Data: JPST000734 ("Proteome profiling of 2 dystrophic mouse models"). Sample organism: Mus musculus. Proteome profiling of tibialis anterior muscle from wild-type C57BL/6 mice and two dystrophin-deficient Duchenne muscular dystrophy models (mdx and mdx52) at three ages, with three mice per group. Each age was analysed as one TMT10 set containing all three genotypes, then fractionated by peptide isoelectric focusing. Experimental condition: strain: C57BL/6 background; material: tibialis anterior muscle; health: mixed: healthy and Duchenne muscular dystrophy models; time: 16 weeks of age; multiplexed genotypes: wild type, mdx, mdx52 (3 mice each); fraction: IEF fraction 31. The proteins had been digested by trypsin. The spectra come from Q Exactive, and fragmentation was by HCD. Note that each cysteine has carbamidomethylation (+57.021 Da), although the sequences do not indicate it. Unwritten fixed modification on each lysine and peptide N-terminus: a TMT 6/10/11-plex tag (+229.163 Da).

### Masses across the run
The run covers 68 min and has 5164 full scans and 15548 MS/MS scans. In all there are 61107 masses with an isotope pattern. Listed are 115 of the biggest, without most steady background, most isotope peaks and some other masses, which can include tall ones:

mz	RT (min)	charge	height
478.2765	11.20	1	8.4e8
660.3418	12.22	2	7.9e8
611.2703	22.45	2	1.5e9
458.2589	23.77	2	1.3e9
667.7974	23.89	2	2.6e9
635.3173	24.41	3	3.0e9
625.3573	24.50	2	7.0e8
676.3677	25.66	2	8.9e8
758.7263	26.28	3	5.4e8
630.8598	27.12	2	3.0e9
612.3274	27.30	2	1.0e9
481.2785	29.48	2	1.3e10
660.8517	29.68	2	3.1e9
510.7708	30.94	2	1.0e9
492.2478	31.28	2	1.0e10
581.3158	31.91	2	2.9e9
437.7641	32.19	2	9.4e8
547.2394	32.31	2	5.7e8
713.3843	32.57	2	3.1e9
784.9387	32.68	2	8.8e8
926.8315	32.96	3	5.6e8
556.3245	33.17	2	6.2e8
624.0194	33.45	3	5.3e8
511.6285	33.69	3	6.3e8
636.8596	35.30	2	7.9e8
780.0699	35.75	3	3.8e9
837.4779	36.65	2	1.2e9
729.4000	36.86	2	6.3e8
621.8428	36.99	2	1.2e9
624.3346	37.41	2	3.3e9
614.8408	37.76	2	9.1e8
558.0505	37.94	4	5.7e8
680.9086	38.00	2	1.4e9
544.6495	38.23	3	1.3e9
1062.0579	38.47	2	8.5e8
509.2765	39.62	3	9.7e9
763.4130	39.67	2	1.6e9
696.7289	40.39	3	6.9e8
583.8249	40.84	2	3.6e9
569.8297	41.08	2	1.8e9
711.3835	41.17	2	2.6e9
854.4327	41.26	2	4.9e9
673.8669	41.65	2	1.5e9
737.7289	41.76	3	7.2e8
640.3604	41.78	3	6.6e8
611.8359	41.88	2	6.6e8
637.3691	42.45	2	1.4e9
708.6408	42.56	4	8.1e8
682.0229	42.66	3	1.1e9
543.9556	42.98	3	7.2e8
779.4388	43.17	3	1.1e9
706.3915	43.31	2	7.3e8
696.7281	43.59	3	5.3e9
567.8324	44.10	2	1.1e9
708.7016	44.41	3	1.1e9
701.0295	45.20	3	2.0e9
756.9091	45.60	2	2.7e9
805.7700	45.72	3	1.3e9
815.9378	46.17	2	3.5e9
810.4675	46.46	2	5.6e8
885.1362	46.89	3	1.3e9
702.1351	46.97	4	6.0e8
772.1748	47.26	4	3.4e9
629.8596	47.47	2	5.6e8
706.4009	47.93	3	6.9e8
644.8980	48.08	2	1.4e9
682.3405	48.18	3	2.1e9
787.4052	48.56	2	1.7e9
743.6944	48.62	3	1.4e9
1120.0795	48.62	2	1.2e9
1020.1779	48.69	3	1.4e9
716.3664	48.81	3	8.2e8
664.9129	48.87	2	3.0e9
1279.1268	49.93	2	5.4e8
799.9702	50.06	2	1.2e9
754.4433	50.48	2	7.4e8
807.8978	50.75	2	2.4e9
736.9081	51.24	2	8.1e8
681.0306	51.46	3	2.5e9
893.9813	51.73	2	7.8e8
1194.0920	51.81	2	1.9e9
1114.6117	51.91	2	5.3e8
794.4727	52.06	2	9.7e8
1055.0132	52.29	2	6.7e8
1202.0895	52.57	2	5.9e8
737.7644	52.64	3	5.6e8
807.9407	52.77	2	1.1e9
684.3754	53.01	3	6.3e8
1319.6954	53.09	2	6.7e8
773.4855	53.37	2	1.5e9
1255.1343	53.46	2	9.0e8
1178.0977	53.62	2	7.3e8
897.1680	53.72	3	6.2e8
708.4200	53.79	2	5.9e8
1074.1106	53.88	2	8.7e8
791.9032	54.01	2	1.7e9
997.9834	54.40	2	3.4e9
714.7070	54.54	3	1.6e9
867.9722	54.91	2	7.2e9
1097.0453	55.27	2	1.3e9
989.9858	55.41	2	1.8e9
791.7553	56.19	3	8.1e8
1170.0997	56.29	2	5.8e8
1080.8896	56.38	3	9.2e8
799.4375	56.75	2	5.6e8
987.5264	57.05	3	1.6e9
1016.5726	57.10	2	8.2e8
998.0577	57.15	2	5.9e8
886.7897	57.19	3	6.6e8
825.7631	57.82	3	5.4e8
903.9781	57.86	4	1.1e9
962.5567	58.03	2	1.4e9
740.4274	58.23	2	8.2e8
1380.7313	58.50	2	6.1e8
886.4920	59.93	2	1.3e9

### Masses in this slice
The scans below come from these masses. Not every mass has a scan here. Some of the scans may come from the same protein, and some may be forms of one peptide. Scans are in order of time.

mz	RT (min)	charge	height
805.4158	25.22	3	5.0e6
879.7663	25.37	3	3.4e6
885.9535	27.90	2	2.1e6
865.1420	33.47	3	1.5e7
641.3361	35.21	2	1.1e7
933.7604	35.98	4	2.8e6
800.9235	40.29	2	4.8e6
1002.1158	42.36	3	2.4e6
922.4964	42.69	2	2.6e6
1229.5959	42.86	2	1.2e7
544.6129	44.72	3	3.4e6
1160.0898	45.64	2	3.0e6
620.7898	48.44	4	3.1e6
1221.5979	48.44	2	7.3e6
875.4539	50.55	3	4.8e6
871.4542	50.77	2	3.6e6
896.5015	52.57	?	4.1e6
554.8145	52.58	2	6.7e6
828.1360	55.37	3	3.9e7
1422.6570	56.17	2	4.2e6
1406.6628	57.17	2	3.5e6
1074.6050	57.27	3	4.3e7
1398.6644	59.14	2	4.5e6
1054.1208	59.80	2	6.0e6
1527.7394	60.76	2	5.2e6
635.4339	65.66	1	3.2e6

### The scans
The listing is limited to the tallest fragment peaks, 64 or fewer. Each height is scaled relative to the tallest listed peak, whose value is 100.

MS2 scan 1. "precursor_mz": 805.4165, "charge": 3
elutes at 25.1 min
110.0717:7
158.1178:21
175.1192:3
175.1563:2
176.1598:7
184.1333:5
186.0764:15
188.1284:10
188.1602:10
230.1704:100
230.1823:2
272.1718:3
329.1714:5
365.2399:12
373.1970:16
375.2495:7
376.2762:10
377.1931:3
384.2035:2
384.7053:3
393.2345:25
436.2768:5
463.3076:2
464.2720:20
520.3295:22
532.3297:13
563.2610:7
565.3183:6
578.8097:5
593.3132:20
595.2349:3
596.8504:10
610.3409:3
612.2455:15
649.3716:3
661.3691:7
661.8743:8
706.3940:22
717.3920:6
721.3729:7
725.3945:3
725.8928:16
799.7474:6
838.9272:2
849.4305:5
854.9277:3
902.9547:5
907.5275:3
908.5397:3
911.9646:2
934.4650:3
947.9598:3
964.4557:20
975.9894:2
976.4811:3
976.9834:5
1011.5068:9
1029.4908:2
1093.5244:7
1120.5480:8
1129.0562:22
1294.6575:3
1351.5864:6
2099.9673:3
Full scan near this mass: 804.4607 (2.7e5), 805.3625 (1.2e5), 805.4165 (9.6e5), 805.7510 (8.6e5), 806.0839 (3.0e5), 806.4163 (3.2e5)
Interpretation: YAEQQDEEEKGEGSK
Match probability: 99%
Protein: ATP-dependent RNA helicase DHX29 (Dhx29, Q6PGC1)
Ions assigned: 230.17 is intact tag, 365.24 is a1, 376.28 is y1, 393.23 is b1, 436.28 is a2, 463.31 is y2, 464.27 is b2, 520.33 is y3, 532.33 is y6^2+, 565.32 is a3, 593.31 is b3, 596.85 is y7^2+, 649.37 is y4, 661.37 is y8^2+, 661.87 is y8^2+ M+1, 706.39 is y5, 721.37 is b4, 725.89 is y9^2+, 799.75 is precursor-NH3^3+, 838.93 is y11-NH3^2+, 849.43 is b5, 854.93 is b10^2+, 902.95 is y12-NH3^2+, 947.96 is b12^2+, 964.46 is b6, 975.99 is y13^2+, 1011.51 is y14^2+, 1351.59 is b9

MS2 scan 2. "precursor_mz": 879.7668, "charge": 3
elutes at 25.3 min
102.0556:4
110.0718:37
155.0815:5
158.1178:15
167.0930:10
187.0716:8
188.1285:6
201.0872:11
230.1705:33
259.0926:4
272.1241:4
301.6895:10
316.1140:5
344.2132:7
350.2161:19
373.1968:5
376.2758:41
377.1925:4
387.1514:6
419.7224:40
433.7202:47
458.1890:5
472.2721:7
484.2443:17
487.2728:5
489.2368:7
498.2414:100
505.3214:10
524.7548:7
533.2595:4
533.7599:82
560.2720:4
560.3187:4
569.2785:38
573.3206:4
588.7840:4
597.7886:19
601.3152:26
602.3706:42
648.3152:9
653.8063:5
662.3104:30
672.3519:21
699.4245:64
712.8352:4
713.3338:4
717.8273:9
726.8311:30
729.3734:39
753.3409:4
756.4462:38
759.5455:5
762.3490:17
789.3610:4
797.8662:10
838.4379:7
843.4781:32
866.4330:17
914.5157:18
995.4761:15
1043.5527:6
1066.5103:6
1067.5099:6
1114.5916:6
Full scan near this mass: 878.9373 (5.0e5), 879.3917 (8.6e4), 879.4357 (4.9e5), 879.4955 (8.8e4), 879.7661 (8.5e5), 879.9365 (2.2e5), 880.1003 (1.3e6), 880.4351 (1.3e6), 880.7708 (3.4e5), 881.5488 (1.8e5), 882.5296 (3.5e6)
Interpretation: NQEAGHEAAGEEAAEASGPPEK
Match probability: 99%
Protein: Cell growth-regulating nucleolar protein (Lyar, Q08288)
Ions assigned: 102.06 is Imm-E, 110.07 is Imm-H, 155.08 is internal-GP, 187.07 is internal-GE, 201.09 is internal-EA, 230.17 is intact tag, 259.09 is internal-EE, 272.12 is internal-EAA, 301.69 is y3^2+, 316.11 is internal-GEE, 344.21 is b1, 350.22 is y4^2+, 376.28 is y1, 387.15 is internal-AGEE, 433.72 is b6^2+, 472.27 is b2, 489.24 is b7-H2O^2+, 498.24 is b7^2+, 505.32 is y2, 524.75 is b8-H2O^2+, 533.76 is b8^2+, 560.27 is b9-H2O^2+, 569.28 is b9^2+, 573.32 is a3, 588.78 is b10-H2O^2+, 597.79 is b10^2+, 601.32 is b3, 602.37 is y3, 662.31 is b11^2+, 672.35 is b4, 699.42 is y4, 717.83 is b12-H2O^2+, 726.83 is b12^2+, 729.37 is b5, 753.34 is b13-H2O^2+, 756.45 is y5, 762.35 is b13^2+, 789.36 is b14-NH3^2+, 797.87 is b14^2+, 838.44 is a6, 843.48 is y6, 866.43 is b6, 914.52 is y7, 995.48 is b7, 1043.55 is y8, 1066.51 is b8, 1067.51 is b8 M+1, 1114.59 is y9

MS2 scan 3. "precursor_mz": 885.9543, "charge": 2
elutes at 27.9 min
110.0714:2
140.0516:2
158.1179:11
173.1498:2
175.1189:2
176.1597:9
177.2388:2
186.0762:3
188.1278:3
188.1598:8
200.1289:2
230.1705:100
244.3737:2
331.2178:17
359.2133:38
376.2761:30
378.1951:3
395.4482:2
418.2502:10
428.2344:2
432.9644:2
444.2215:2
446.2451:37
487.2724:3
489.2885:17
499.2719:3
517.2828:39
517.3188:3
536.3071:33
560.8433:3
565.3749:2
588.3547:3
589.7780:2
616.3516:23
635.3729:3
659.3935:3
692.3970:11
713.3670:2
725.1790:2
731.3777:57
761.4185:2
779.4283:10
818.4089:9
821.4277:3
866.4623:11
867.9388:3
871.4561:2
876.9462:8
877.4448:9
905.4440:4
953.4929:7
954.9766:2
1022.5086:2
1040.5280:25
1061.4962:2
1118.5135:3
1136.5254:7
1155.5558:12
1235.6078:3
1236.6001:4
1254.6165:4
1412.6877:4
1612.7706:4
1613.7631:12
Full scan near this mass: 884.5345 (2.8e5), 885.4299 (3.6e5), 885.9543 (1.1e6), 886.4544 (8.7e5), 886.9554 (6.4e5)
Interpretation: ESAVDSSSSGVCK
Match probability: 99%
Protein: La-related protein 7 (Larp7, Q05CL8)
Ions assigned: 230.17 is intact tag, 331.22 is a1, 359.21 is b1, 376.28 is y1, 418.25 is a2, 428.23 is b2-H2O, 446.25 is b2, 489.29 is a3, 499.27 is b3-H2O, 517.28 is b3, 536.31 is y2, 588.35 is a4, 616.35 is b4, 635.37 is y3, 692.40 is y4, 713.37 is b5-H2O, 731.38 is b5, 761.42 is y5-H2O, 779.43 is y5, 818.41 is b6, 866.46 is y6, 876.95 is precursor-H2O^2+, 877.44 is precursor-NH3^2+, 905.44 is b7, 953.49 is y7, 1022.51 is y8-H2O, 1040.53 is y8, 1061.50 is b9-H2O, 1118.51 is b10-H2O, 1136.53 is b10, 1155.56 is y9, 1235.61 is b11, 1236.60 is y10-H2O, 1254.62 is y10, 1412.69 is y12

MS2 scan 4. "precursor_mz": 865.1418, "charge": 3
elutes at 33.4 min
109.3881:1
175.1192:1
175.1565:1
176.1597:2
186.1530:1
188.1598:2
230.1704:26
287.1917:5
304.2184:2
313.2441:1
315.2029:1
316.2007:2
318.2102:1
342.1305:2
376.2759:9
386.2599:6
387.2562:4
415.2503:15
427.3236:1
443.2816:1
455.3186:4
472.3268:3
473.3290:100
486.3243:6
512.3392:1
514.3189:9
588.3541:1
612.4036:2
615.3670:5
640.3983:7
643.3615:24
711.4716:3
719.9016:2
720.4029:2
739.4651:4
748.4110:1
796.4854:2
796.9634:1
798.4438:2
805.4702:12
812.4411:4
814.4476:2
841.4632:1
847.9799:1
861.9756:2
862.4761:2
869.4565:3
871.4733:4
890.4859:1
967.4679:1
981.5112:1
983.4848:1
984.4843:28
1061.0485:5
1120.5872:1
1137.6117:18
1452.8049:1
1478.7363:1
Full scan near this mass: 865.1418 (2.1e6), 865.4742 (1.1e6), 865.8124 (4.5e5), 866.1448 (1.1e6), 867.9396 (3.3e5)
Interpretation: GQVEPEDPKGQVGPEDPK
Match probability: 99%
Protein: Opioid growth factor receptor (Ogfr, Q99PG2)
Ions assigned: 230.17 is intact tag, 287.19 is b1, 342.13 is internal-PED, 376.28 is y1, 387.26 is a2, 415.25 is b2, 455.32 is y2-H2O, 473.33 is y2, 486.32 is a3, 512.34 is internal-PKG, 514.32 is b3, 588.35 is y3, 615.37 is a4, 640.40 is internal-PKGQ, 643.36 is b4, 719.90 is b9^2+, 720.40 is b9^2+ M+1, 739.47 is internal-PKGQV, 748.41 is b10^2+, 796.49 is internal-PKGQVG, 796.96 is y11-NH3^2+, 805.47 is y11^2+, 812.44 is b11^2+, 814.45 is y5, 841.46 is a6, 861.98 is b12^2+, 862.48 is b12^2+ M+1, 869.46 is b6, 871.47 is y6, 890.49 is b13^2+, 984.48 is b7, 1061.05 is b16^2+, 1137.61 is y9-H2O

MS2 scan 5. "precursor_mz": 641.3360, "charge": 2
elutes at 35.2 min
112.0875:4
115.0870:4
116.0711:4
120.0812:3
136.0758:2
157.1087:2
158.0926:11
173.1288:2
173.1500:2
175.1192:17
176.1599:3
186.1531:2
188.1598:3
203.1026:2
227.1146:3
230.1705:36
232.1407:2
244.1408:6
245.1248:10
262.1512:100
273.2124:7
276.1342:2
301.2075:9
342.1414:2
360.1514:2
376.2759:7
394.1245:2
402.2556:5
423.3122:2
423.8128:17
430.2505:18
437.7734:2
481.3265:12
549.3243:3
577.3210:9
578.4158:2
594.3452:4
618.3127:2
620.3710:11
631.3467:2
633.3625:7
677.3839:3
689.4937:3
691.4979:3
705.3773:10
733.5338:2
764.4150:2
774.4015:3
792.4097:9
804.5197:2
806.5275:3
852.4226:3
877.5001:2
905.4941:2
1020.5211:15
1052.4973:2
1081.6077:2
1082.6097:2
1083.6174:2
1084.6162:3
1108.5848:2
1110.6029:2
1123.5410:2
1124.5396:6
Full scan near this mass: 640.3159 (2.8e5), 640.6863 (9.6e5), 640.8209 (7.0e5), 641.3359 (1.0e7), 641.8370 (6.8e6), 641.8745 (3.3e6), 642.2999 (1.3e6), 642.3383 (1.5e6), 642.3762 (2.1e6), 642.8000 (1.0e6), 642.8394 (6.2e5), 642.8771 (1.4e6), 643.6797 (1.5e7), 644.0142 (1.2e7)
Interpretation: AEFQSLDSR
Match probability: 99%
Protein: C-type lectin domain family 10 member A (Clec10a, P49300)
Ions assigned: 112.09 is Imm-R-NH3, 120.08 is Imm-F, 157.11 is y1-H2O, 158.09 is y1-NH3, 175.12 is y1, 230.17 is intact tag, 244.14 is y2-H2O, 245.12 is y2-NH3, 262.15 is y2, 273.21 is a1, 276.13 is internal-FQ, 301.21 is b1, 360.15 is y3-NH3, 402.26 is a2, 430.25 is b2, 549.32 is a3, 577.32 is b3, 677.38 is a4, 705.38 is b4, 764.42 is a5, 774.40 is b5-H2O, 792.41 is b5, 852.42 is y7, 877.50 is a6, 905.49 is b6, 1020.52 is b7

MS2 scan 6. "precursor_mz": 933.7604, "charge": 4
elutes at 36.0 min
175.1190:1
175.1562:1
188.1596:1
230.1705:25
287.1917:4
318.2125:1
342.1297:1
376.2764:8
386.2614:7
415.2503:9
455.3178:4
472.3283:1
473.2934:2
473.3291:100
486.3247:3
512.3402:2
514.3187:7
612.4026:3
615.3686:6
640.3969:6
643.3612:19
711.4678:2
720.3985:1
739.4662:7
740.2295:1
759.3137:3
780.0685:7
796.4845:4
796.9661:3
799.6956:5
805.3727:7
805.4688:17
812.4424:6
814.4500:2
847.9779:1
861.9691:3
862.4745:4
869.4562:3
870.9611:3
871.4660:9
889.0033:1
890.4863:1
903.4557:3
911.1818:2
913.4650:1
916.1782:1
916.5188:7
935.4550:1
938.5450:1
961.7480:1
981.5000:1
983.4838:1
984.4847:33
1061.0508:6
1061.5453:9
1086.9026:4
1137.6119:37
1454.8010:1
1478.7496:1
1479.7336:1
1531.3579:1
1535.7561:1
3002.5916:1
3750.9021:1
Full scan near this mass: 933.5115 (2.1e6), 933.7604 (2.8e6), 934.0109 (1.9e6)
Interpretation: GQVEPEDPKGQVGPEDPKGQVGPEDPK picked at isotope +2
Match probability: 99%
Protein: Opioid growth factor receptor (Ogfr, Q99PG2)
Ions assigned: 230.17 is intact tag, 287.19 is b1, 342.13 is internal-PED, 376.28 is y1, 415.25 is b2, 455.32 is y2-H2O, 473.33 is y2, 486.32 is a3, 512.34 is internal-PKG, 514.32 is b3, 615.37 is a4, 640.40 is internal-PKGQ, 643.36 is b4, 739.47 is internal-PKGQV, 796.48 is internal-PKGQVG, 805.47 is y11^2+, 812.44 is b11^2+, 814.45 is y5, 861.97 is b12^2+, 862.47 is b12^2+ M+1, 869.46 is b6, 871.47 is y6, 890.49 is b13^2+, 916.18 is y20^3+, 916.52 is y20^3+ M+1, 984.48 is b7, 1061.05 is b16^2+, 1061.55 is b16^2+ M+1, 1137.61 is y9-H2O

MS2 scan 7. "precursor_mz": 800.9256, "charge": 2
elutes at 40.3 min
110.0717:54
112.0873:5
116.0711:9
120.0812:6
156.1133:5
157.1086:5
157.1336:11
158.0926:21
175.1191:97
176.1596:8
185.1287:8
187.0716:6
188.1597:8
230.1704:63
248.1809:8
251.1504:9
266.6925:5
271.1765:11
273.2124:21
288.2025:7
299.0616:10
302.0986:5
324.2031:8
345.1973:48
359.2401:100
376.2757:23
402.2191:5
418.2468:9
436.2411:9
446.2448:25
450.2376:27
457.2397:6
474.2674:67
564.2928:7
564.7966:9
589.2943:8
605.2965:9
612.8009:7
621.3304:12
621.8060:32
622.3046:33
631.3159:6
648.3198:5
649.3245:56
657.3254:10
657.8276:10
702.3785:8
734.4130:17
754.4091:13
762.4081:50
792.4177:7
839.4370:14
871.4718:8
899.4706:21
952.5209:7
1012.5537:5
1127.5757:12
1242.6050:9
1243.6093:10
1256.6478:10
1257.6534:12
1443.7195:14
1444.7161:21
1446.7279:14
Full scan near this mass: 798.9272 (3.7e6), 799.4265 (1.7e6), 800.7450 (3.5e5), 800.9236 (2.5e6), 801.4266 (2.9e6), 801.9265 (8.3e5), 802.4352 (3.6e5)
Interpretation: none found

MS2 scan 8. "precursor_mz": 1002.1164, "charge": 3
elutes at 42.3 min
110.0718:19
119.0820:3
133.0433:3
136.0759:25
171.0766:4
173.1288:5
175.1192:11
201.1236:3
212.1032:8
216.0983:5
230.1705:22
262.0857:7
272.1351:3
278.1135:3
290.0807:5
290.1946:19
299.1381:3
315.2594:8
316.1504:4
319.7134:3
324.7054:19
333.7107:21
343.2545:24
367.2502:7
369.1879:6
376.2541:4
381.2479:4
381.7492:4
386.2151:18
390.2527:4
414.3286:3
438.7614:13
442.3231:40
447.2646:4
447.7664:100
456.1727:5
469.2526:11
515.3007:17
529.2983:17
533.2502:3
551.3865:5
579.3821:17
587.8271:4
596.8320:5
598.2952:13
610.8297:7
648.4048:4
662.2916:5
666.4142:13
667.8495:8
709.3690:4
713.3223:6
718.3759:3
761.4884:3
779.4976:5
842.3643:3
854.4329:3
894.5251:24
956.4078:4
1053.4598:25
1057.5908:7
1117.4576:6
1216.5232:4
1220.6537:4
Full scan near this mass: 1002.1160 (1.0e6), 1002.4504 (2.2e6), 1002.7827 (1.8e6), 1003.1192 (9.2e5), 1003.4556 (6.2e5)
Interpretation: IVHSLDYYNTCEYPNEDEM[Oxidation]PNR
Match probability: 99%
Protein: Serrate RNA effector molecule homolog (Srrt, Q99MR6)
Ions assigned: 110.07 is Imm-H, 133.04 is Imm-C(cam), 136.08 is Imm-Y, 173.13 is internal-SL-CO, 175.12 is y1, 201.12 is internal-SL, 212.10 is internal-PN, 216.10 is internal-NT, 230.17 is intact tag, 262.09 is internal-TC, 272.14 is y2-NH3, 278.11 is internal-YN, 290.08 is internal-CE, 290.19 is b3^2+, 315.26 is a1, 316.15 is internal-SLD, 324.71 is b4-H2O^2+, 333.71 is b4^2+, 343.25 is b1, 369.19 is y3-NH3, 381.25 is b5-H2O^2+, 386.22 is y3, 390.25 is b5^2+, 414.33 is a2, 438.76 is b6-H2O^2+, 442.32 is b2, 447.77 is b6^2+, 456.17 is internal-PNED, 469.25 is y4-CH4SO, 529.30 is b7^2+, 533.25 is y4, 551.39 is a3, 579.38 is b3, 598.30 is y5-CH4SO, 610.83 is b8^2+, 648.40 is b4-H2O, 662.29 is y5, 666.41 is b4, 667.85 is b9^2+, 709.37 is b10-H2O^2+, 713.32 is y6-CH4SO, 718.38 is b10^2+, 761.49 is b5-H2O, 779.50 is b5, 842.36 is y7-CH4SO, 894.53 is b6, 956.41 is y8-CH4SO, 1053.46 is y9-CH4SO, 1057.59 is b7, 1117.46 is y9, 1216.52 is y10-CH4SO, 1220.65 is b8

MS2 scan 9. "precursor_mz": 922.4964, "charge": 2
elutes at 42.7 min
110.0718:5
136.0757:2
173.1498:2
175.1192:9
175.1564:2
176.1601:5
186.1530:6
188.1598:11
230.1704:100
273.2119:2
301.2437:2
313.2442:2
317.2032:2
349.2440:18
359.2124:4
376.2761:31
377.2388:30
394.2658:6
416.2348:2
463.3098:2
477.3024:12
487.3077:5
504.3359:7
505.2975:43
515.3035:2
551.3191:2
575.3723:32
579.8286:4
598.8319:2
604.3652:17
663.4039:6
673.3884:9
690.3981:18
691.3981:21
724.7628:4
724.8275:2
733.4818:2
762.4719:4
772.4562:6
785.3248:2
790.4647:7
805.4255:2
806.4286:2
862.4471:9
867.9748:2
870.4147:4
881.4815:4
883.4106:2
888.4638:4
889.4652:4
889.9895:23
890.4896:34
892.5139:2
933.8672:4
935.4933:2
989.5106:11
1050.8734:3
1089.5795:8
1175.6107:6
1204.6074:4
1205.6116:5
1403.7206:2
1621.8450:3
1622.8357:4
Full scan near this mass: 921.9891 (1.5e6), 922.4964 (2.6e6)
Interpretation: FQVSVTM[Oxidation]DDAQK picked at isotope +1
Match probability: 90%
Protein: Serine/threonine-protein kinase WNK1 (Wnk1, P83741)
Ions assigned: 230.17 is intact tag, 349.24 is a1, 376.28 is y1, 377.24 is b1, 477.30 is a2, 487.31 is y2-NH3, 504.34 is y2, 505.30 is b2, 575.37 is y3, 604.37 is b3, 663.40 is a4, 673.39 is b4-H2O, 690.40 is y4, 691.40 is b4, 762.47 is a5, 772.46 is b5-H2O, 790.46 is b5, 805.43 is y5, 806.43 is y5 M+1, 888.46 is y6-CH4SO, 889.47 is y6-CH4SO M+1, 889.99 is precursor-CH4SO^2+, 890.49 is precursor-CH4SO^2+ M+1, 989.51 is y7-CH4SO, 1089.58 is b8-CH4SO, 1175.61 is y9-CH4SO, 1204.61 is b9-CH4SO, 1205.61 is b9-CH4SO M+1

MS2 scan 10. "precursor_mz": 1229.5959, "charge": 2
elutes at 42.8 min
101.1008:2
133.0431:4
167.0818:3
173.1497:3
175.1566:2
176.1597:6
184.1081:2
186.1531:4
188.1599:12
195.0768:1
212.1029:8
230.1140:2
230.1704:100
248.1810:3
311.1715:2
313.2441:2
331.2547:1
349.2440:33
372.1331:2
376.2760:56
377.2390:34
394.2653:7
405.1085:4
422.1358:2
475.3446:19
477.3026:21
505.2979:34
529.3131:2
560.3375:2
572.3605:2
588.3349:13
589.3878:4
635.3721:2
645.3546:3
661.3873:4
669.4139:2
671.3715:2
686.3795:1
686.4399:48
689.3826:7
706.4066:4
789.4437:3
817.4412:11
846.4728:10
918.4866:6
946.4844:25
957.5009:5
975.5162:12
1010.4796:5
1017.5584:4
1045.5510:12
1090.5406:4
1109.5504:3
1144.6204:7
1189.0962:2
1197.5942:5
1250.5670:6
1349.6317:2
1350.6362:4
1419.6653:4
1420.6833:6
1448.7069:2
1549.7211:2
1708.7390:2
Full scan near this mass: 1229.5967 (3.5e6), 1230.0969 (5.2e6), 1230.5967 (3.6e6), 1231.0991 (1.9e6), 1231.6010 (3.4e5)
Interpretation: FQM[Oxidation]TQEVVCDECPNVK
Match probability: 99%
Protein: DnaJ homolog subfamily B member 11 (Dnajb11, Q99KV1)
Ions assigned: 133.04 is Imm-C(cam), 184.11 is internal-PN-CO, 212.10 is internal-PN, 230.11 is internal-TQ, 230.17 is intact tag, 311.17 is internal-PNV, 349.24 is a1, 372.13 is internal-CPN, 376.28 is y1, 377.24 is b1, 405.11 is internal-CDE, 475.34 is y2, 477.30 is a2, 505.30 is b2, 572.36 is y3-NH3, 588.33 is b3-CH4SO, 589.39 is y3, 669.41 is y4-NH3, 686.44 is y4, 689.38 is b4-CH4SO, 817.44 is b5-CH4SO, 846.47 is y5, 946.48 is b6-CH4SO, 957.50 is y6-H2O, 975.52 is y6, 1010.48 is b6, 1045.55 is b7-CH4SO, 1090.54 is y7, 1109.55 is b7, 1144.62 is b8-CH4SO, 1197.59 is precursor-CH4SO^2+, 1250.57 is y8, 1349.63 is y9, 1350.64 is b9-H2O, 1448.71 is y10

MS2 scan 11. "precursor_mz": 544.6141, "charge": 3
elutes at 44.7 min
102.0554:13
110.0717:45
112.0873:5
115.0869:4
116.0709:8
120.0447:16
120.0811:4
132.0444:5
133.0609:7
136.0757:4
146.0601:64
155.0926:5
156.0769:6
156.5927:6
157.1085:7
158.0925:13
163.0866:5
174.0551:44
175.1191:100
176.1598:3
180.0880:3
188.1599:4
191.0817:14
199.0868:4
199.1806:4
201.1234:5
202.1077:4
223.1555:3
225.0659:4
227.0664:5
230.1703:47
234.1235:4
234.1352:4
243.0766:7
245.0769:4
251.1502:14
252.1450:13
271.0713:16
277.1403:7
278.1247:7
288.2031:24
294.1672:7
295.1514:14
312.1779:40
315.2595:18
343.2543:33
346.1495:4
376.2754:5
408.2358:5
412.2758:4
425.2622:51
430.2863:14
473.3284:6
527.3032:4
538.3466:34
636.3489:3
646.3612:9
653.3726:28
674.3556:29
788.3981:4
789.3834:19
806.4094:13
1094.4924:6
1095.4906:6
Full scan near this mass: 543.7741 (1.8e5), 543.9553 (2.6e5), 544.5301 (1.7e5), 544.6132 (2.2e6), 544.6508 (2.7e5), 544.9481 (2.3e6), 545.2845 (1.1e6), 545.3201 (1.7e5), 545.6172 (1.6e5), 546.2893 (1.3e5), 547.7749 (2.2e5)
Interpretation: ISDEDW[Trp->Kynurenin]DIIHR
Match probability: 90%
Protein: Peroxisomal multifunctional enzyme type 2 (Hsd17b4, P51660)
Ions assigned: 102.06 is Imm-E, 110.07 is Imm-H, 112.09 is Imm-R-NH3, 156.59 is y2^2+, 157.11 is y1-H2O, 158.09 is y1-NH3, 175.12 is y1, 223.16 is internal-IH-CO, 227.07 is internal-DE-H2O, 230.17 is intact tag, 245.08 is internal-DE, 251.15 is internal-IH, 294.17 is y2-H2O, 295.15 is y2-NH3, 312.18 is y2, 315.26 is a1, 343.25 is b1, 408.24 is y3-NH3, 412.28 is b2-H2O, 425.26 is y3, 430.29 is b2, 527.30 is b3-H2O, 538.35 is y4, 636.35 is y5-NH3, 646.36 is a4, 653.37 is y5, 674.36 is b4, 789.38 is b5, 1094.49 is b7, 1095.49 is b7 M+1

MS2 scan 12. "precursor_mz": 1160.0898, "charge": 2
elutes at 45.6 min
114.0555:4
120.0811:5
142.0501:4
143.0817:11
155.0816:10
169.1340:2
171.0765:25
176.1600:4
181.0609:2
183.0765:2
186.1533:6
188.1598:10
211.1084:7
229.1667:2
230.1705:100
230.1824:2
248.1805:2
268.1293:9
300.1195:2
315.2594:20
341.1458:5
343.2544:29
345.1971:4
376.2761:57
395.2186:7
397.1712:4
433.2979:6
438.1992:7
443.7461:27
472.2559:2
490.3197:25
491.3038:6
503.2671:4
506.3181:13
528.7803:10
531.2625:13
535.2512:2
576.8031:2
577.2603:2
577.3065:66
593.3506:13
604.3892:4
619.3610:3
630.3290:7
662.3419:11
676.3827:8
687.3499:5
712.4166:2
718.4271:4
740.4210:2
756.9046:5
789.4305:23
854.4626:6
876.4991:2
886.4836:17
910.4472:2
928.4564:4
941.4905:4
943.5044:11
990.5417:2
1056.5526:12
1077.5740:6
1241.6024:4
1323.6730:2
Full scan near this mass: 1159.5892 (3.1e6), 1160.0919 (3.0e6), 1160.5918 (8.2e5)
Interpretation: IYSFNSANDSGGSANLDK picked at isotope +1
Match probability: 99%
Protein: ATP-dependent RNA helicase DHX29 (Dhx29, Q6PGC1)
Ions assigned: 120.08 is Imm-F, 230.17 is intact tag, 315.26 is a1, 343.25 is b1, 376.28 is y1, 491.30 is y2, 506.32 is b2, 593.35 is b3, 604.39 is y3, 718.43 is y4, 740.42 is b4, 854.46 is b5, 876.50 is y6, 941.49 is b6, 990.54 is y8, 1077.57 is y9, 1241.60 is b9

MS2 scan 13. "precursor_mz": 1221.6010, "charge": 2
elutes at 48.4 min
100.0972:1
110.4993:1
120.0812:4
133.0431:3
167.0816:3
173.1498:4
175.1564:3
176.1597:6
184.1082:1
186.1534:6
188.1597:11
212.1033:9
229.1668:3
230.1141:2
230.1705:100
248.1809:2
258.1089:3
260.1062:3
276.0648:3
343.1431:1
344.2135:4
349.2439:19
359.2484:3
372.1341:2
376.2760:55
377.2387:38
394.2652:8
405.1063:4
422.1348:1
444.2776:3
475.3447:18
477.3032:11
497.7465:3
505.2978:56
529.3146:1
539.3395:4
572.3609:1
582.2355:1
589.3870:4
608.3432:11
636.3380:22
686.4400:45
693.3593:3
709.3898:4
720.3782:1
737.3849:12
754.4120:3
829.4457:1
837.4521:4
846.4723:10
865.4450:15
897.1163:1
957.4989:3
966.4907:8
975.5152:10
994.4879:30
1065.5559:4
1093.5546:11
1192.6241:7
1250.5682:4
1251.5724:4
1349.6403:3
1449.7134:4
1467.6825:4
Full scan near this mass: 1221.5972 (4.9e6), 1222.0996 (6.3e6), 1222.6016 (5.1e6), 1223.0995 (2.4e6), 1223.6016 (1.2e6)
Compared with scan 10, the neutral mass is about 15.99 Da lighter. The peaks in common include that scan's y1, y2, y3, y4, y5, y6, y8 and y9. Shifted by that mass: scan 10's b6 to 994.49, b7 to 1093.55.
Interpretation: FQMTQEVVCDECPNVK
Match probability: 99%
Protein: DnaJ homolog subfamily B member 11 (Dnajb11, Q99KV1)
Ions assigned: 120.08 is Imm-F, 133.04 is Imm-C(cam), 184.11 is internal-PN-CO, 212.10 is internal-PN, 230.11 is internal-TQ, 230.17 is intact tag, 258.11 is internal-QE, 260.11 is internal-QM, 276.06 is internal-CD, 349.24 is a1, 359.25 is y1-NH3, 372.13 is internal-CPN, 376.28 is y1, 377.24 is b1, 405.11 is internal-CDE, 475.34 is y2, 477.30 is a2, 505.30 is b2, 572.36 is y3-NH3, 589.39 is y3, 608.34 is a3, 636.34 is b3, 686.44 is y4, 709.39 is a4, 737.38 is b4, 829.45 is y5-NH3, 837.45 is a5, 846.47 is y5, 865.45 is b5, 957.50 is y6-H2O, 966.49 is a6, 975.52 is y6, 994.49 is b6, 1065.56 is a7, 1093.55 is b7, 1192.62 is b8, 1250.57 is y8, 1251.57 is y8 M+1, 1349.64 is y9, 1467.68 is b10

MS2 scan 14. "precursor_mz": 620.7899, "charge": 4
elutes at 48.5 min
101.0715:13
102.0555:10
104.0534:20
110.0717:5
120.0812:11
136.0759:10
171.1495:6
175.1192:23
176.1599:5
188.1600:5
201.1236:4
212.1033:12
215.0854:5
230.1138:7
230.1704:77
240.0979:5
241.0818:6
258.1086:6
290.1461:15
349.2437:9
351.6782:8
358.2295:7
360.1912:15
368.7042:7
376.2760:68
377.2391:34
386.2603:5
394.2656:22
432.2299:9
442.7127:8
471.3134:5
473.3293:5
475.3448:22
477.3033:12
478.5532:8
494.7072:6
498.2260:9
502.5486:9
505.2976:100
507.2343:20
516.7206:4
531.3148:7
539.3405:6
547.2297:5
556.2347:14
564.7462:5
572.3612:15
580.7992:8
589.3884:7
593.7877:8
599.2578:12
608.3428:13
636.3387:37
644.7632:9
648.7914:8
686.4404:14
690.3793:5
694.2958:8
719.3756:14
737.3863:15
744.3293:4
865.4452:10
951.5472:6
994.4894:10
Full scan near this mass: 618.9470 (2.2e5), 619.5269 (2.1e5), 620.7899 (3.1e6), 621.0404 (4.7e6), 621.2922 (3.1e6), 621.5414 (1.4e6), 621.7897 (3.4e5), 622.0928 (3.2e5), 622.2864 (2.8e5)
Against scan 13, this peptide measures about 37.94 Da heavier. Shared peaks include scan 13's b3, b4, b5, b6, y1, y2, y3 and y4.
Interpretation: FQMTQEVVCDECPNVK and a calcium ion in place of two protons (+37.947 Da), position not fixed by the fragments
Match probability: 90%
Protein: DnaJ homolog subfamily B member 11 (Dnajb11, Q99KV1)
Ions assigned: 101.07 is Imm-Q, 102.06 is Imm-E, 104.05 is Imm-M, 120.08 is Imm-F, 212.10 is internal-PN, 230.11 is internal-TQ, 230.17 is intact tag, 240.10 is internal-QE-H2O, 258.11 is internal-QE, 349.24 is a1, 376.28 is y1, 377.24 is b1, 475.34 is y2, 477.30 is a2, 498.23 is y6-H2O^2+, 505.30 is b2, 507.23 is y6^2+, 556.23 is y7-NH3^2+, 564.75 is y7^2+, 572.36 is y3-NH3, 589.39 is y3, 608.34 is a3, 636.34 is b3, 644.76 is y8^2+, 686.44 is y4, 694.30 is y9^2+, 719.38 is b4-H2O, 737.39 is b4, 865.45 is b5, 994.49 is b6

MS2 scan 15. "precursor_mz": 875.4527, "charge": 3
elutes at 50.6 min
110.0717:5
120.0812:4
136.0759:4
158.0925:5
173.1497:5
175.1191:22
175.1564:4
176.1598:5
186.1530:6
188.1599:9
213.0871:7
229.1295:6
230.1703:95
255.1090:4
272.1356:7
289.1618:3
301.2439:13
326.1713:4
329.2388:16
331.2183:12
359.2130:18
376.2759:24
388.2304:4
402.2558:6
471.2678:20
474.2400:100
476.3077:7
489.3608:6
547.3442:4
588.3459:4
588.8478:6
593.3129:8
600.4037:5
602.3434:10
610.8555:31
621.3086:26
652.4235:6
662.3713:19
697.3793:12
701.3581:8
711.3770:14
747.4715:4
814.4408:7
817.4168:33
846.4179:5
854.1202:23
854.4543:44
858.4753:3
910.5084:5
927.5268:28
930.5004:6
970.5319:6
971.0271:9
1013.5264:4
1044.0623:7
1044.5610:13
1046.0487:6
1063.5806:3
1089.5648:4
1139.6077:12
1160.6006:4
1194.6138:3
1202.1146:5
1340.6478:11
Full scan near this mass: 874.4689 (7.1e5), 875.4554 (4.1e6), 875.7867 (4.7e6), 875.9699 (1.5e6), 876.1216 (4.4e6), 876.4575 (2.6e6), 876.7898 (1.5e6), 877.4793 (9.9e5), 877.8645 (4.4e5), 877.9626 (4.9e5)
Interpretation: EDFPQKW[Dioxidation]PDLLTEM[Oxidation]VNR
Match probability: 90%
Protein: Exportin-2 (Cse1l, Q9ERK4)
Ions assigned: 120.08 is Imm-F, 158.09 is y1-NH3, 175.12 is y1, 230.17 is intact tag, 272.14 is y2-NH3, 289.16 is y2, 326.17 is internal-PDL, 331.22 is a1, 359.21 is b1, 388.23 is y3, 471.27 is y4-CH4SO, 474.24 is b2, 593.31 is a3, 602.34 is b6^2+, 621.31 is b3, 701.36 is y6-CH4SO, 711.38 is b7^2+, 814.44 is y7-CH4SO, 817.42 is b9^2+, 846.42 is b5, 854.12 is precursor-CH4SO^3+, 854.45 is precursor-CH4SO^3+ M+1, 927.53 is y8-CH4SO, 930.50 is b11^2+, 1013.53 is internal-PQKW[Dioxidation]PD, 1139.61 is y10-CH4SO

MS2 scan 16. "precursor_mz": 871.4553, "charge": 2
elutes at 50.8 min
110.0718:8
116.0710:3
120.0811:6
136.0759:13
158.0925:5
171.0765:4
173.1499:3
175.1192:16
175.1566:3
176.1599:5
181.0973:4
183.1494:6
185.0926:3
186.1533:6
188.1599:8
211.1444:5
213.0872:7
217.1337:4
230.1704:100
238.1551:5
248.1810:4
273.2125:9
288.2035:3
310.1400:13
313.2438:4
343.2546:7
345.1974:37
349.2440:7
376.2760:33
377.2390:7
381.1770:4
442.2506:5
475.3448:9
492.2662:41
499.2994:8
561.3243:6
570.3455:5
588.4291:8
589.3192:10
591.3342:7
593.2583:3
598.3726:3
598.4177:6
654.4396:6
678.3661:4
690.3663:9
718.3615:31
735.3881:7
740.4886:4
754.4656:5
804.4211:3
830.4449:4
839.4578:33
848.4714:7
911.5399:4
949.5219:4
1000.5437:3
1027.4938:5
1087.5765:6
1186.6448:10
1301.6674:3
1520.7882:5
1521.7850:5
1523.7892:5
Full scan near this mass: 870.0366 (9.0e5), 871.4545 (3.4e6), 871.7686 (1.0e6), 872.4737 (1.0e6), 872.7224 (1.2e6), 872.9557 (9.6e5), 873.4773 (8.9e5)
Interpretation: FDVSGLTTEQM[Oxidation]LR
Match probability: 99%
Protein: Exopolyphosphatase PRUNE1 (Prune1, Q8BIW1)
Ions assigned: 120.08 is Imm-F, 158.09 is y1-NH3, 175.12 is y1, 230.17 is intact tag, 288.20 is y2, 349.24 is a1, 377.24 is b1, 492.27 is b2, 499.30 is y4-CH4SO, 591.33 is b3, 678.37 is b4, 735.39 is b5, 839.46 is precursor-CH4SO^2+, 848.47 is b6, 949.52 is b7, 1000.54 is y9-CH4SO, 1087.58 is y10-CH4SO, 1186.64 is y11-CH4SO, 1301.67 is y12-CH4SO

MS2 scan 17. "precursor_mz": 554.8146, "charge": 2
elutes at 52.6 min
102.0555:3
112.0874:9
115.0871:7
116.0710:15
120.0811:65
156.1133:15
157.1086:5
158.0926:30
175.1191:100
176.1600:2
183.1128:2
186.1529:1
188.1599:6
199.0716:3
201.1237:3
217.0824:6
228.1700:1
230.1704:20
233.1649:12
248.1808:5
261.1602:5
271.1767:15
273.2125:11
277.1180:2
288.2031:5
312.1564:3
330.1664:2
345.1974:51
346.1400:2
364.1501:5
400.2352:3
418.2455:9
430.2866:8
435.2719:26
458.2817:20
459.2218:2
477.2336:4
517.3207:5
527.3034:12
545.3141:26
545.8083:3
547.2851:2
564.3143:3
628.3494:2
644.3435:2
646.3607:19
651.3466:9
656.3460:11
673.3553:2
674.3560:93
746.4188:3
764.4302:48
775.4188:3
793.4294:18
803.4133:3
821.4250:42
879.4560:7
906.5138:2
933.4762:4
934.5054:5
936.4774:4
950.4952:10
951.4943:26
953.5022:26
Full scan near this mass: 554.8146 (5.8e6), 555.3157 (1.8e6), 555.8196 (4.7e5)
Interpretation: DLSEFLR
Match probability: 99%
Protein: Carboxypeptidase D (Cpd, O89001)
Ions assigned: 102.06 is Imm-E, 112.09 is Imm-R-NH3, 120.08 is Imm-F, 157.11 is y1-H2O, 158.09 is y1-NH3, 175.12 is y1, 183.11 is internal-LS-H2O, 199.07 is internal-SE-H2O, 201.12 is internal-LS, 217.08 is internal-SE, 230.17 is intact tag, 233.16 is internal-FL-CO, 261.16 is internal-FL, 271.18 is y2-NH3, 277.12 is internal-EF, 288.20 is y2, 312.16 is internal-LSE-H2O, 330.17 is internal-LSE, 345.20 is b1, 346.14 is internal-SEF-H2O, 364.15 is internal-SEF, 418.25 is y3-NH3, 430.29 is a2, 435.27 is y3, 458.28 is b2, 477.23 is internal-LSEF, 517.32 is a3, 527.30 is b3-H2O, 545.31 is b3, 545.81 is precursor-H2O^2+, 547.29 is y4-NH3, 564.31 is y4, 646.36 is a4, 651.35 is y5, 656.35 is b4-H2O, 674.36 is b4, 746.42 is y6-H2O, 764.43 is y6, 793.43 is a5, 803.41 is b5-H2O, 821.43 is b5, 906.51 is a6, 934.51 is b6

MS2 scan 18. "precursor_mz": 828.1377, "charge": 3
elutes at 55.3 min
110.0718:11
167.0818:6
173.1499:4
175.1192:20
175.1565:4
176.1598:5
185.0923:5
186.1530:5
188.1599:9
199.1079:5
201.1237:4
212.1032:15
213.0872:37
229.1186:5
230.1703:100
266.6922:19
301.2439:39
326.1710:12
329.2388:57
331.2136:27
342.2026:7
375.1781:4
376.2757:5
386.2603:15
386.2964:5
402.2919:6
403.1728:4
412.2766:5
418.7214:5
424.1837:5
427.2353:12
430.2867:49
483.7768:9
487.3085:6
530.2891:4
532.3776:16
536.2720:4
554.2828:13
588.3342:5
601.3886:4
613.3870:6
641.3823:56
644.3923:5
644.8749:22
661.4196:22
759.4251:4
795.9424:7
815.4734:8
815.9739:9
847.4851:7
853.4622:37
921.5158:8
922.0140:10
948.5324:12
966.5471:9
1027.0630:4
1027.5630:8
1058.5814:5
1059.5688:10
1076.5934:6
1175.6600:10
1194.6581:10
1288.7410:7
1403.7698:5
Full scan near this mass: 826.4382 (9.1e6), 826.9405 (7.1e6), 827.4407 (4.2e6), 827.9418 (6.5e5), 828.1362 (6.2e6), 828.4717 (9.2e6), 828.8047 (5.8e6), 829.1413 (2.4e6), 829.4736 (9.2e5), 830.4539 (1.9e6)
Interpretation: VTPNPDLLDLVQTADEKR
Match probability: 99%
Protein: Synaptopodin (Synpo, Q8CC35)
Ions assigned: 175.12 is y1, 185.09 is internal-PD-CO, 199.11 is internal-TP, 201.12 is internal-DL-CO, 212.10 is internal-PN, 213.09 is internal-PD, 229.12 is internal-DL, 230.17 is intact tag, 266.69 is y2^2+, 301.24 is a1, 326.17 is internal-PDL, 329.24 is b1, 331.21 is y3^2+, 342.20 is internal-DLL, 402.29 is a2, 412.28 is b2-H2O, 424.18 is internal-PNPD, 430.29 is b2, 487.31 is internal-EK, 530.29 is y7-NH3^2+, 532.38 is y2, 554.28 is internal-PDLLD, 588.33 is y8^2+, 613.39 is a4, 641.38 is b4, 644.39 is y3-NH3, 644.87 is y9^2+, 661.42 is y3, 759.43 is y4-NH3, 815.47 is y12^2+, 815.97 is y12^2+ M+1, 847.49 is y5, 853.46 is b6, 921.52 is y14^2+, 922.01 is y14^2+ M+1, 948.53 is y6, 966.55 is b7, 1027.06 is y16^2+, 1027.56 is y16^2+ M+1, 1058.58 is y7-H2O, 1059.57 is y7-NH3, 1076.59 is y7, 1175.66 is y8, 1194.66 is b9, 1288.74 is y9, 1403.77 is y10

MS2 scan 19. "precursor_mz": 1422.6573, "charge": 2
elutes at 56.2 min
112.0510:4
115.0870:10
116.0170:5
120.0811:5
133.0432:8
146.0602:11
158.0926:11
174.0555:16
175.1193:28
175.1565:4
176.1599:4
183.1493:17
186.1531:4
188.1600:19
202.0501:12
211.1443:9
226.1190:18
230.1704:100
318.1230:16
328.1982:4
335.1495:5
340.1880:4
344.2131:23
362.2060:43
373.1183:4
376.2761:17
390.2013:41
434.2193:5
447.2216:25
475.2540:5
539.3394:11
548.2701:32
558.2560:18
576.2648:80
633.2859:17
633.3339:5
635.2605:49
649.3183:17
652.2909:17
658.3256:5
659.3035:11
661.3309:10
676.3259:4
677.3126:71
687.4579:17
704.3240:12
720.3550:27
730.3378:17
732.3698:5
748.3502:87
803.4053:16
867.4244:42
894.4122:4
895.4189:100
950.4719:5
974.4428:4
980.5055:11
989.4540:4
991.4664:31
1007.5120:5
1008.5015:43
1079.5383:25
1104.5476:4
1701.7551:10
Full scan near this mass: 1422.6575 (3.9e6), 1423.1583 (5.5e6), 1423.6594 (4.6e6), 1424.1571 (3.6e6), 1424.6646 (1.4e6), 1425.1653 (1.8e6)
Interpretation: CGETAFIAPQCEM[Oxidation]IPIEW[Dioxidation]VCR
Match probability: 75%
Competing matches: CGETAFIAP[Oxidation]QCEMIPIEW[Dioxidation]VCR - 10%
The doubt is over which residue is modified.
Protein: Bifunctional phosphoribosylaminoimidazole carboxylase/phosphoribosylaminoimidazole succinocarboxamide synthetase (Paics, Q9DCL9)
Ions assigned, taking the likeliest candidate: 120.08 is Imm-F, 133.04 is Imm-C(cam), 158.09 is y1-NH3, 175.12 is y1, 183.15 is internal-IP-CO, 211.14 is internal-IP, 226.12 is internal-PQ, 230.17 is intact tag, 318.12 is y2-NH3, 335.15 is y2, 340.19 is internal-PIE, 362.21 is a1, 390.20 is b1, 434.22 is y3, 447.22 is b2, 548.27 is a3, 558.26 is b3-H2O, 576.26 is b3, 635.26 is y4-NH3, 649.32 is a4, 652.29 is y4, 659.30 is b4-H2O, 677.31 is b4, 720.36 is a5, 730.34 is b5-H2O, 748.35 is b5, 867.42 is a6, 894.41 is y6, 895.42 is b6, 974.44 is y7-NH3, 980.51 is a7, 991.47 is y7, 1008.50 is b7, 1079.54 is b8, 1104.55 is y8

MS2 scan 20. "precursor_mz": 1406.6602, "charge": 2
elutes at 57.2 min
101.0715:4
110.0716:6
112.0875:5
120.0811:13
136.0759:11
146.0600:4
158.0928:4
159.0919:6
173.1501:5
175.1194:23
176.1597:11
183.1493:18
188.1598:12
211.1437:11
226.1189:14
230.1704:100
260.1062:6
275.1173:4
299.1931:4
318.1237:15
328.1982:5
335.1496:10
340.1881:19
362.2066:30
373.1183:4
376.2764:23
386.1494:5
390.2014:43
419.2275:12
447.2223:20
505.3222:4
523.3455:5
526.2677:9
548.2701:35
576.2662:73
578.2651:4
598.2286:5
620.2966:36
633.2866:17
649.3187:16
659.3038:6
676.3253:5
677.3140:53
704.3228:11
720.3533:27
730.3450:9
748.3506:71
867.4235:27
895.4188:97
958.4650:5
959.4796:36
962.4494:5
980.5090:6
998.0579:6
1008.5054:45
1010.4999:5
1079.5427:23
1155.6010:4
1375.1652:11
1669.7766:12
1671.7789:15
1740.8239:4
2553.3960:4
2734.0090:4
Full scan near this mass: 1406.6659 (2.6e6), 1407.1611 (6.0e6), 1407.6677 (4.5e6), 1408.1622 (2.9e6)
Interpretation: CGETAFIAPQCEM[Oxidation]IPIEWVCR
Match probability: 99%
Protein: Bifunctional phosphoribosylaminoimidazole carboxylase/phosphoribosylaminoimidazole succinocarboxamide synthetase (Paics, Q9DCL9)
Ions assigned: 101.07 is Imm-Q, 112.09 is Imm-R-NH3, 120.08 is Imm-F, 158.09 is y1-NH3, 159.09 is Imm-W, 175.12 is y1, 183.15 is internal-IP-CO, 211.14 is internal-IP, 226.12 is internal-PQ, 230.17 is intact tag, 260.11 is internal-VC, 318.12 is y2-NH3, 335.15 is y2, 340.19 is internal-PIE, 362.21 is a1, 386.15 is internal-PQC, 390.20 is b1, 419.23 is a2, 447.22 is b2, 526.27 is internal-PIEW, 548.27 is a3, 576.27 is b3, 620.30 is y4, 649.32 is a4, 659.30 is b4-H2O, 677.31 is b4, 720.35 is a5, 730.35 is b5-H2O, 748.35 is b5, 867.42 is a6, 895.42 is b6, 959.48 is y7, 980.51 is a7, 1008.51 is b7, 1079.54 is b8, 1155.60 is y9-CH4SO, 1669.78 is y13-CH4SO, 1740.82 is y14-CH4SO

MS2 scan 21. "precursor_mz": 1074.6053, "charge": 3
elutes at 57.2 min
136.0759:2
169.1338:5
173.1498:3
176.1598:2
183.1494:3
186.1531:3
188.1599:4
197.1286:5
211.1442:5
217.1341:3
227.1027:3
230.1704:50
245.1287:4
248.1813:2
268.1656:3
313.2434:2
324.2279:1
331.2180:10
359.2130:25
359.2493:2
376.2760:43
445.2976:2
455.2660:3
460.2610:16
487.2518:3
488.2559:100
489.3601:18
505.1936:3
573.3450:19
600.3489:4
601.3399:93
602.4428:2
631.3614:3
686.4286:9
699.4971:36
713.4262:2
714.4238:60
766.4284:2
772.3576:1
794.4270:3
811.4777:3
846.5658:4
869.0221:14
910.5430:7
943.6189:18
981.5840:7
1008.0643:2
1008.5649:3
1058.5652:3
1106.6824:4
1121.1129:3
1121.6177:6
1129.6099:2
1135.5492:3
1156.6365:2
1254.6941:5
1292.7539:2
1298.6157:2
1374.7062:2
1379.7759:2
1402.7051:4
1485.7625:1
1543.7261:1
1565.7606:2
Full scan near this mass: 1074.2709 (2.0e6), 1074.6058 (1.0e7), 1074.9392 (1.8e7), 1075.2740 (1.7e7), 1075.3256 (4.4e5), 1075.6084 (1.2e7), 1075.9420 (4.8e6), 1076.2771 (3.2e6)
Interpretation: EEIIPVAPEYDKSGEYPFPLIK
Match probability: 99%
Protein: Medium-chain specific acyl-CoA dehydrogenase, mitochondrial (Acadm, P45952)
Ions assigned: 136.08 is Imm-Y, 169.13 is internal-PV-CO, 183.15 is internal-IP-CO, 197.13 is internal-PV, 211.14 is internal-IP, 217.13 is internal-PF-CO, 227.10 is internal-PE, 230.17 is intact tag, 245.13 is internal-PF, 268.17 is internal-PVA, 324.23 is internal-IIP, 331.22 is a1, 359.21 is b1, 359.25 is y1-NH3, 376.28 is y1, 445.30 is internal-KS, 455.27 is internal-PFPL, 460.26 is a2, 488.26 is b2, 489.36 is y2, 505.19 is internal-PEYD, 573.35 is a3, 601.34 is b3, 602.44 is y3, 631.36 is internal-KSGE, 686.43 is a4, 699.50 is y4, 714.42 is b4, 811.48 is b5, 846.57 is y5, 869.02 is y11^2+, 910.54 is b6, 943.62 is y6, 981.58 is b7, 1008.06 is y13^2+, 1008.56 is y13^2+ M+1, 1058.57 is b15^2+, 1106.68 is y7, 1121.11 is y15^2+, 1121.62 is y15^2+ M+1, 1156.64 is y16^2+, 1254.69 is y18^2+, 1292.75 is y9, 1379.78 is y10, 1485.76 is b11

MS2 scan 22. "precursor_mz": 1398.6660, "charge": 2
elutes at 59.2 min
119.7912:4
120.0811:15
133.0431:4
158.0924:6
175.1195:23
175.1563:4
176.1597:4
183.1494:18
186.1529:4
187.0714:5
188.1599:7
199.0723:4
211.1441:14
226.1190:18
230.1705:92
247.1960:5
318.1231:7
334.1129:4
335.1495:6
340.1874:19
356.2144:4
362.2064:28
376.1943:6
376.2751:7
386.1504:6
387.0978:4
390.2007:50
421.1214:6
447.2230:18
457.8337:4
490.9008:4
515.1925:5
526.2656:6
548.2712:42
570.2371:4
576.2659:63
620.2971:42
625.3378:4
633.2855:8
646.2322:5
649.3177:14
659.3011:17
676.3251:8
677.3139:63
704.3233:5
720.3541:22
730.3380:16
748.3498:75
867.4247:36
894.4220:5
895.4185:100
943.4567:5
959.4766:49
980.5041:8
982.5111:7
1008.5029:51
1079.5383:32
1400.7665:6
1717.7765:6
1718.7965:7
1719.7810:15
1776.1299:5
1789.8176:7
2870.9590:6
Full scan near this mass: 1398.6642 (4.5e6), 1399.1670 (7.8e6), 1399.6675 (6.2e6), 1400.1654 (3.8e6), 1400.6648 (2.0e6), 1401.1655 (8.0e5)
Relative to scan 20, the neutral mass is about 15.99 Da lighter. Recurring here: scan 20's b5, b6, b7, b8, y1, y2, y4 and y7.
Interpretation: CGETAFIAPQCEMIPIEWVCR
Match probability: 99%
Protein: Bifunctional phosphoribosylaminoimidazole carboxylase/phosphoribosylaminoimidazole succinocarboxamide synthetase (Paics, Q9DCL9)
Ions assigned: 120.08 is Imm-F, 133.04 is Imm-C(cam), 158.09 is y1-NH3, 175.12 is y1, 183.15 is internal-IP-CO, 187.07 is internal-GE, 211.14 is internal-IP, 226.12 is internal-PQ, 230.17 is intact tag, 318.12 is y2-NH3, 335.15 is y2, 340.19 is internal-PIE, 362.21 is a1, 386.15 is internal-PQC, 390.20 is b1, 421.12 is internal-CEM, 447.22 is b2, 515.19 is internal-PQCE, 526.27 is internal-PIEW, 548.27 is a3, 576.27 is b3, 620.30 is y4, 625.34 is internal-PIEWV, 646.23 is internal-PQCEM, 649.32 is a4, 659.30 is b4-H2O, 677.31 is b4, 720.35 is a5, 730.34 is b5-H2O, 748.35 is b5, 867.42 is a6, 895.42 is b6, 959.48 is y7, 980.50 is a7, 1008.50 is b7, 1079.54 is b8, 1717.78 is y13

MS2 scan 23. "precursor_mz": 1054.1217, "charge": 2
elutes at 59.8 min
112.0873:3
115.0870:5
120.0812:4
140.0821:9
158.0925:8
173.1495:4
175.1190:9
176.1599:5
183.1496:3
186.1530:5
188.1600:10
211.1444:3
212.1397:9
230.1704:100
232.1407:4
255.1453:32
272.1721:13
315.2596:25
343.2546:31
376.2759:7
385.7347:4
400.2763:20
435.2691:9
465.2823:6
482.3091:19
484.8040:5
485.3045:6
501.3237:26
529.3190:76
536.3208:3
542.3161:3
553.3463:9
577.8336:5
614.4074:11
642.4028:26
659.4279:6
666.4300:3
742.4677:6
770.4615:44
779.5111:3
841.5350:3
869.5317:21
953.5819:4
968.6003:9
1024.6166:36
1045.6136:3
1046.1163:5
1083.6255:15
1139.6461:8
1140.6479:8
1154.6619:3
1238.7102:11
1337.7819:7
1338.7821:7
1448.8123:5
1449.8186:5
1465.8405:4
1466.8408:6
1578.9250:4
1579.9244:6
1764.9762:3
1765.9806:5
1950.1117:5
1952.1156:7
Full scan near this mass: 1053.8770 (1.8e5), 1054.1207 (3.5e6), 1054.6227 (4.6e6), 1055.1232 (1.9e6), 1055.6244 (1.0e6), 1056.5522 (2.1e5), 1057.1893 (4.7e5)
Interpretation: LGEIQVVDASSLLAPLPR
Match probability: 99%
Protein: Cytosolic endo-beta-N-acetylglucosaminidase (Engase, Q8BX80)
Ions assigned: 112.09 is Imm-R-NH3, 158.09 is y1-NH3, 175.12 is y1, 183.15 is internal-PL-CO, 211.14 is internal-PL, 230.17 is intact tag, 255.15 is y2-NH3, 272.17 is y2, 315.26 is a1, 343.25 is b1, 400.28 is b2, 465.28 is y4-NH3, 482.31 is y4, 501.32 is a3, 529.32 is b3, 536.32 is y5-NH3, 553.35 is y5, 614.41 is a4, 642.40 is b4, 666.43 is y6, 742.47 is a5, 770.46 is b5, 779.51 is y7, 841.54 is a6, 869.53 is b6, 953.58 is y9, 968.60 is b7, 1024.62 is y10, 1045.61 is precursor-NH3^2+, 1046.12 is precursor-NH3^2+ M+1, 1083.63 is b8, 1139.65 is y11, 1140.65 is y11 M+1, 1154.66 is b9, 1238.71 is y12, 1337.78 is y13, 1338.78 is y13 M+1, 1448.81 is y14-NH3, 1449.82 is y14-NH3 M+1, 1465.84 is y14, 1466.84 is y14 M+1, 1578.93 is y15, 1579.92 is y15 M+1, 1764.98 is y17, 1765.98 is y17 M+1

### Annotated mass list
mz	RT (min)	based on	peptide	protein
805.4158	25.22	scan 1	YAEQQDEEEKGEGSK	Dhx29
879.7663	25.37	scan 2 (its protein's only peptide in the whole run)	NQEAGHEAAGEEAAEASGPPEK	Lyar (rests on one peptide)
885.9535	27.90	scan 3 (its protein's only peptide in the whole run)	ESAVDSSSSGVCK	Larp7 (rests on one peptide)
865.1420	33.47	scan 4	GQVEPEDPKGQVGPEDPK	Ogfr
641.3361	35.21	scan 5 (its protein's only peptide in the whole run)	AEFQSLDSR	Clec10a (rests on one peptide)
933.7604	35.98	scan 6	GQVEPEDPKGQVGPEDPKGQVGPEDPK picked at isotope +2	Ogfr
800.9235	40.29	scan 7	unlabelled	-
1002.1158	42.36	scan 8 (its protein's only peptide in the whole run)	IVHSLDYYNTCEYPNEDEM[Oxidation]PNR	Srrt (rests on one peptide)
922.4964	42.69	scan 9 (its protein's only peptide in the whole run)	FQVSVTM[Oxidation]DDAQK picked at isotope +1	Wnk1 (rests on one peptide)
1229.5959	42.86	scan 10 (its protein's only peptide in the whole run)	FQM[Oxidation]TQEVVCDECPNVK	Dnajb11 (rests on one peptide)
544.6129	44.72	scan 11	ISDEDW[Trp->Kynurenin]DIIHR	Hsd17b4
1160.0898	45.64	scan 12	IYSFNSANDSGGSANLDK picked at isotope +1	Dhx29
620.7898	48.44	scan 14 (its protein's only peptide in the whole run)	FQMTQEVVCDECPNVK + a calcium ion in place of two protons (+37.947 Da) (site open)	Dnajb11 (rests on one peptide)
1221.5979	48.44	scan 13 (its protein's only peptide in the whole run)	FQMTQEVVCDECPNVK	Dnajb11 (rests on one peptide)
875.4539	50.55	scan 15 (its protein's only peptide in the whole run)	EDFPQKW[Dioxidation]PDLLTEM[Oxidation]VNR	Cse1l (rests on one peptide)
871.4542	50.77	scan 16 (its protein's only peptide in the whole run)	FDVSGLTTEQM[Oxidation]LR	Prune1 (rests on one peptide)
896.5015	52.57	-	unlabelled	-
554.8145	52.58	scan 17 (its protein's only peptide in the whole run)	DLSEFLR	Cpd (rests on one peptide)
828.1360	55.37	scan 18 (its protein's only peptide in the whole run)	VTPNPDLLDLVQTADEKR	Synpo (rests on one peptide)
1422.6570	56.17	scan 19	CGETAFIAPQCEM[Oxidation]IPIEW[Dioxidation]VCR (site uncertain)	Paics
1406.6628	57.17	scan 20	CGETAFIAPQCEM[Oxidation]IPIEWVCR	Paics
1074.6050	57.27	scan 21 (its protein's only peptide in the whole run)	EEIIPVAPEYDKSGEYPFPLIK	Acadm (rests on one peptide)
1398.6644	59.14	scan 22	CGETAFIAPQCEMIPIEWVCR	Paics
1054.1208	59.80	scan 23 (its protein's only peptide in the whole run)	LGEIQVVDASSLLAPLPR	Engase (rests on one peptide)
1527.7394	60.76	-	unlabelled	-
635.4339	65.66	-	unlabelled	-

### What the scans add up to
- Scans 1 and 12: 2 peptides of ATP-dependent RNA helicase DHX29 (Dhx29, Q6PGC1). These scans cover residues 64-81 and 234-248 of its 1365 residues.
- Scans 4 and 6: 2 peptides of Opioid growth factor receptor (Ogfr, Q99PG2). These scans cover residues 509-535 of its 633 residues.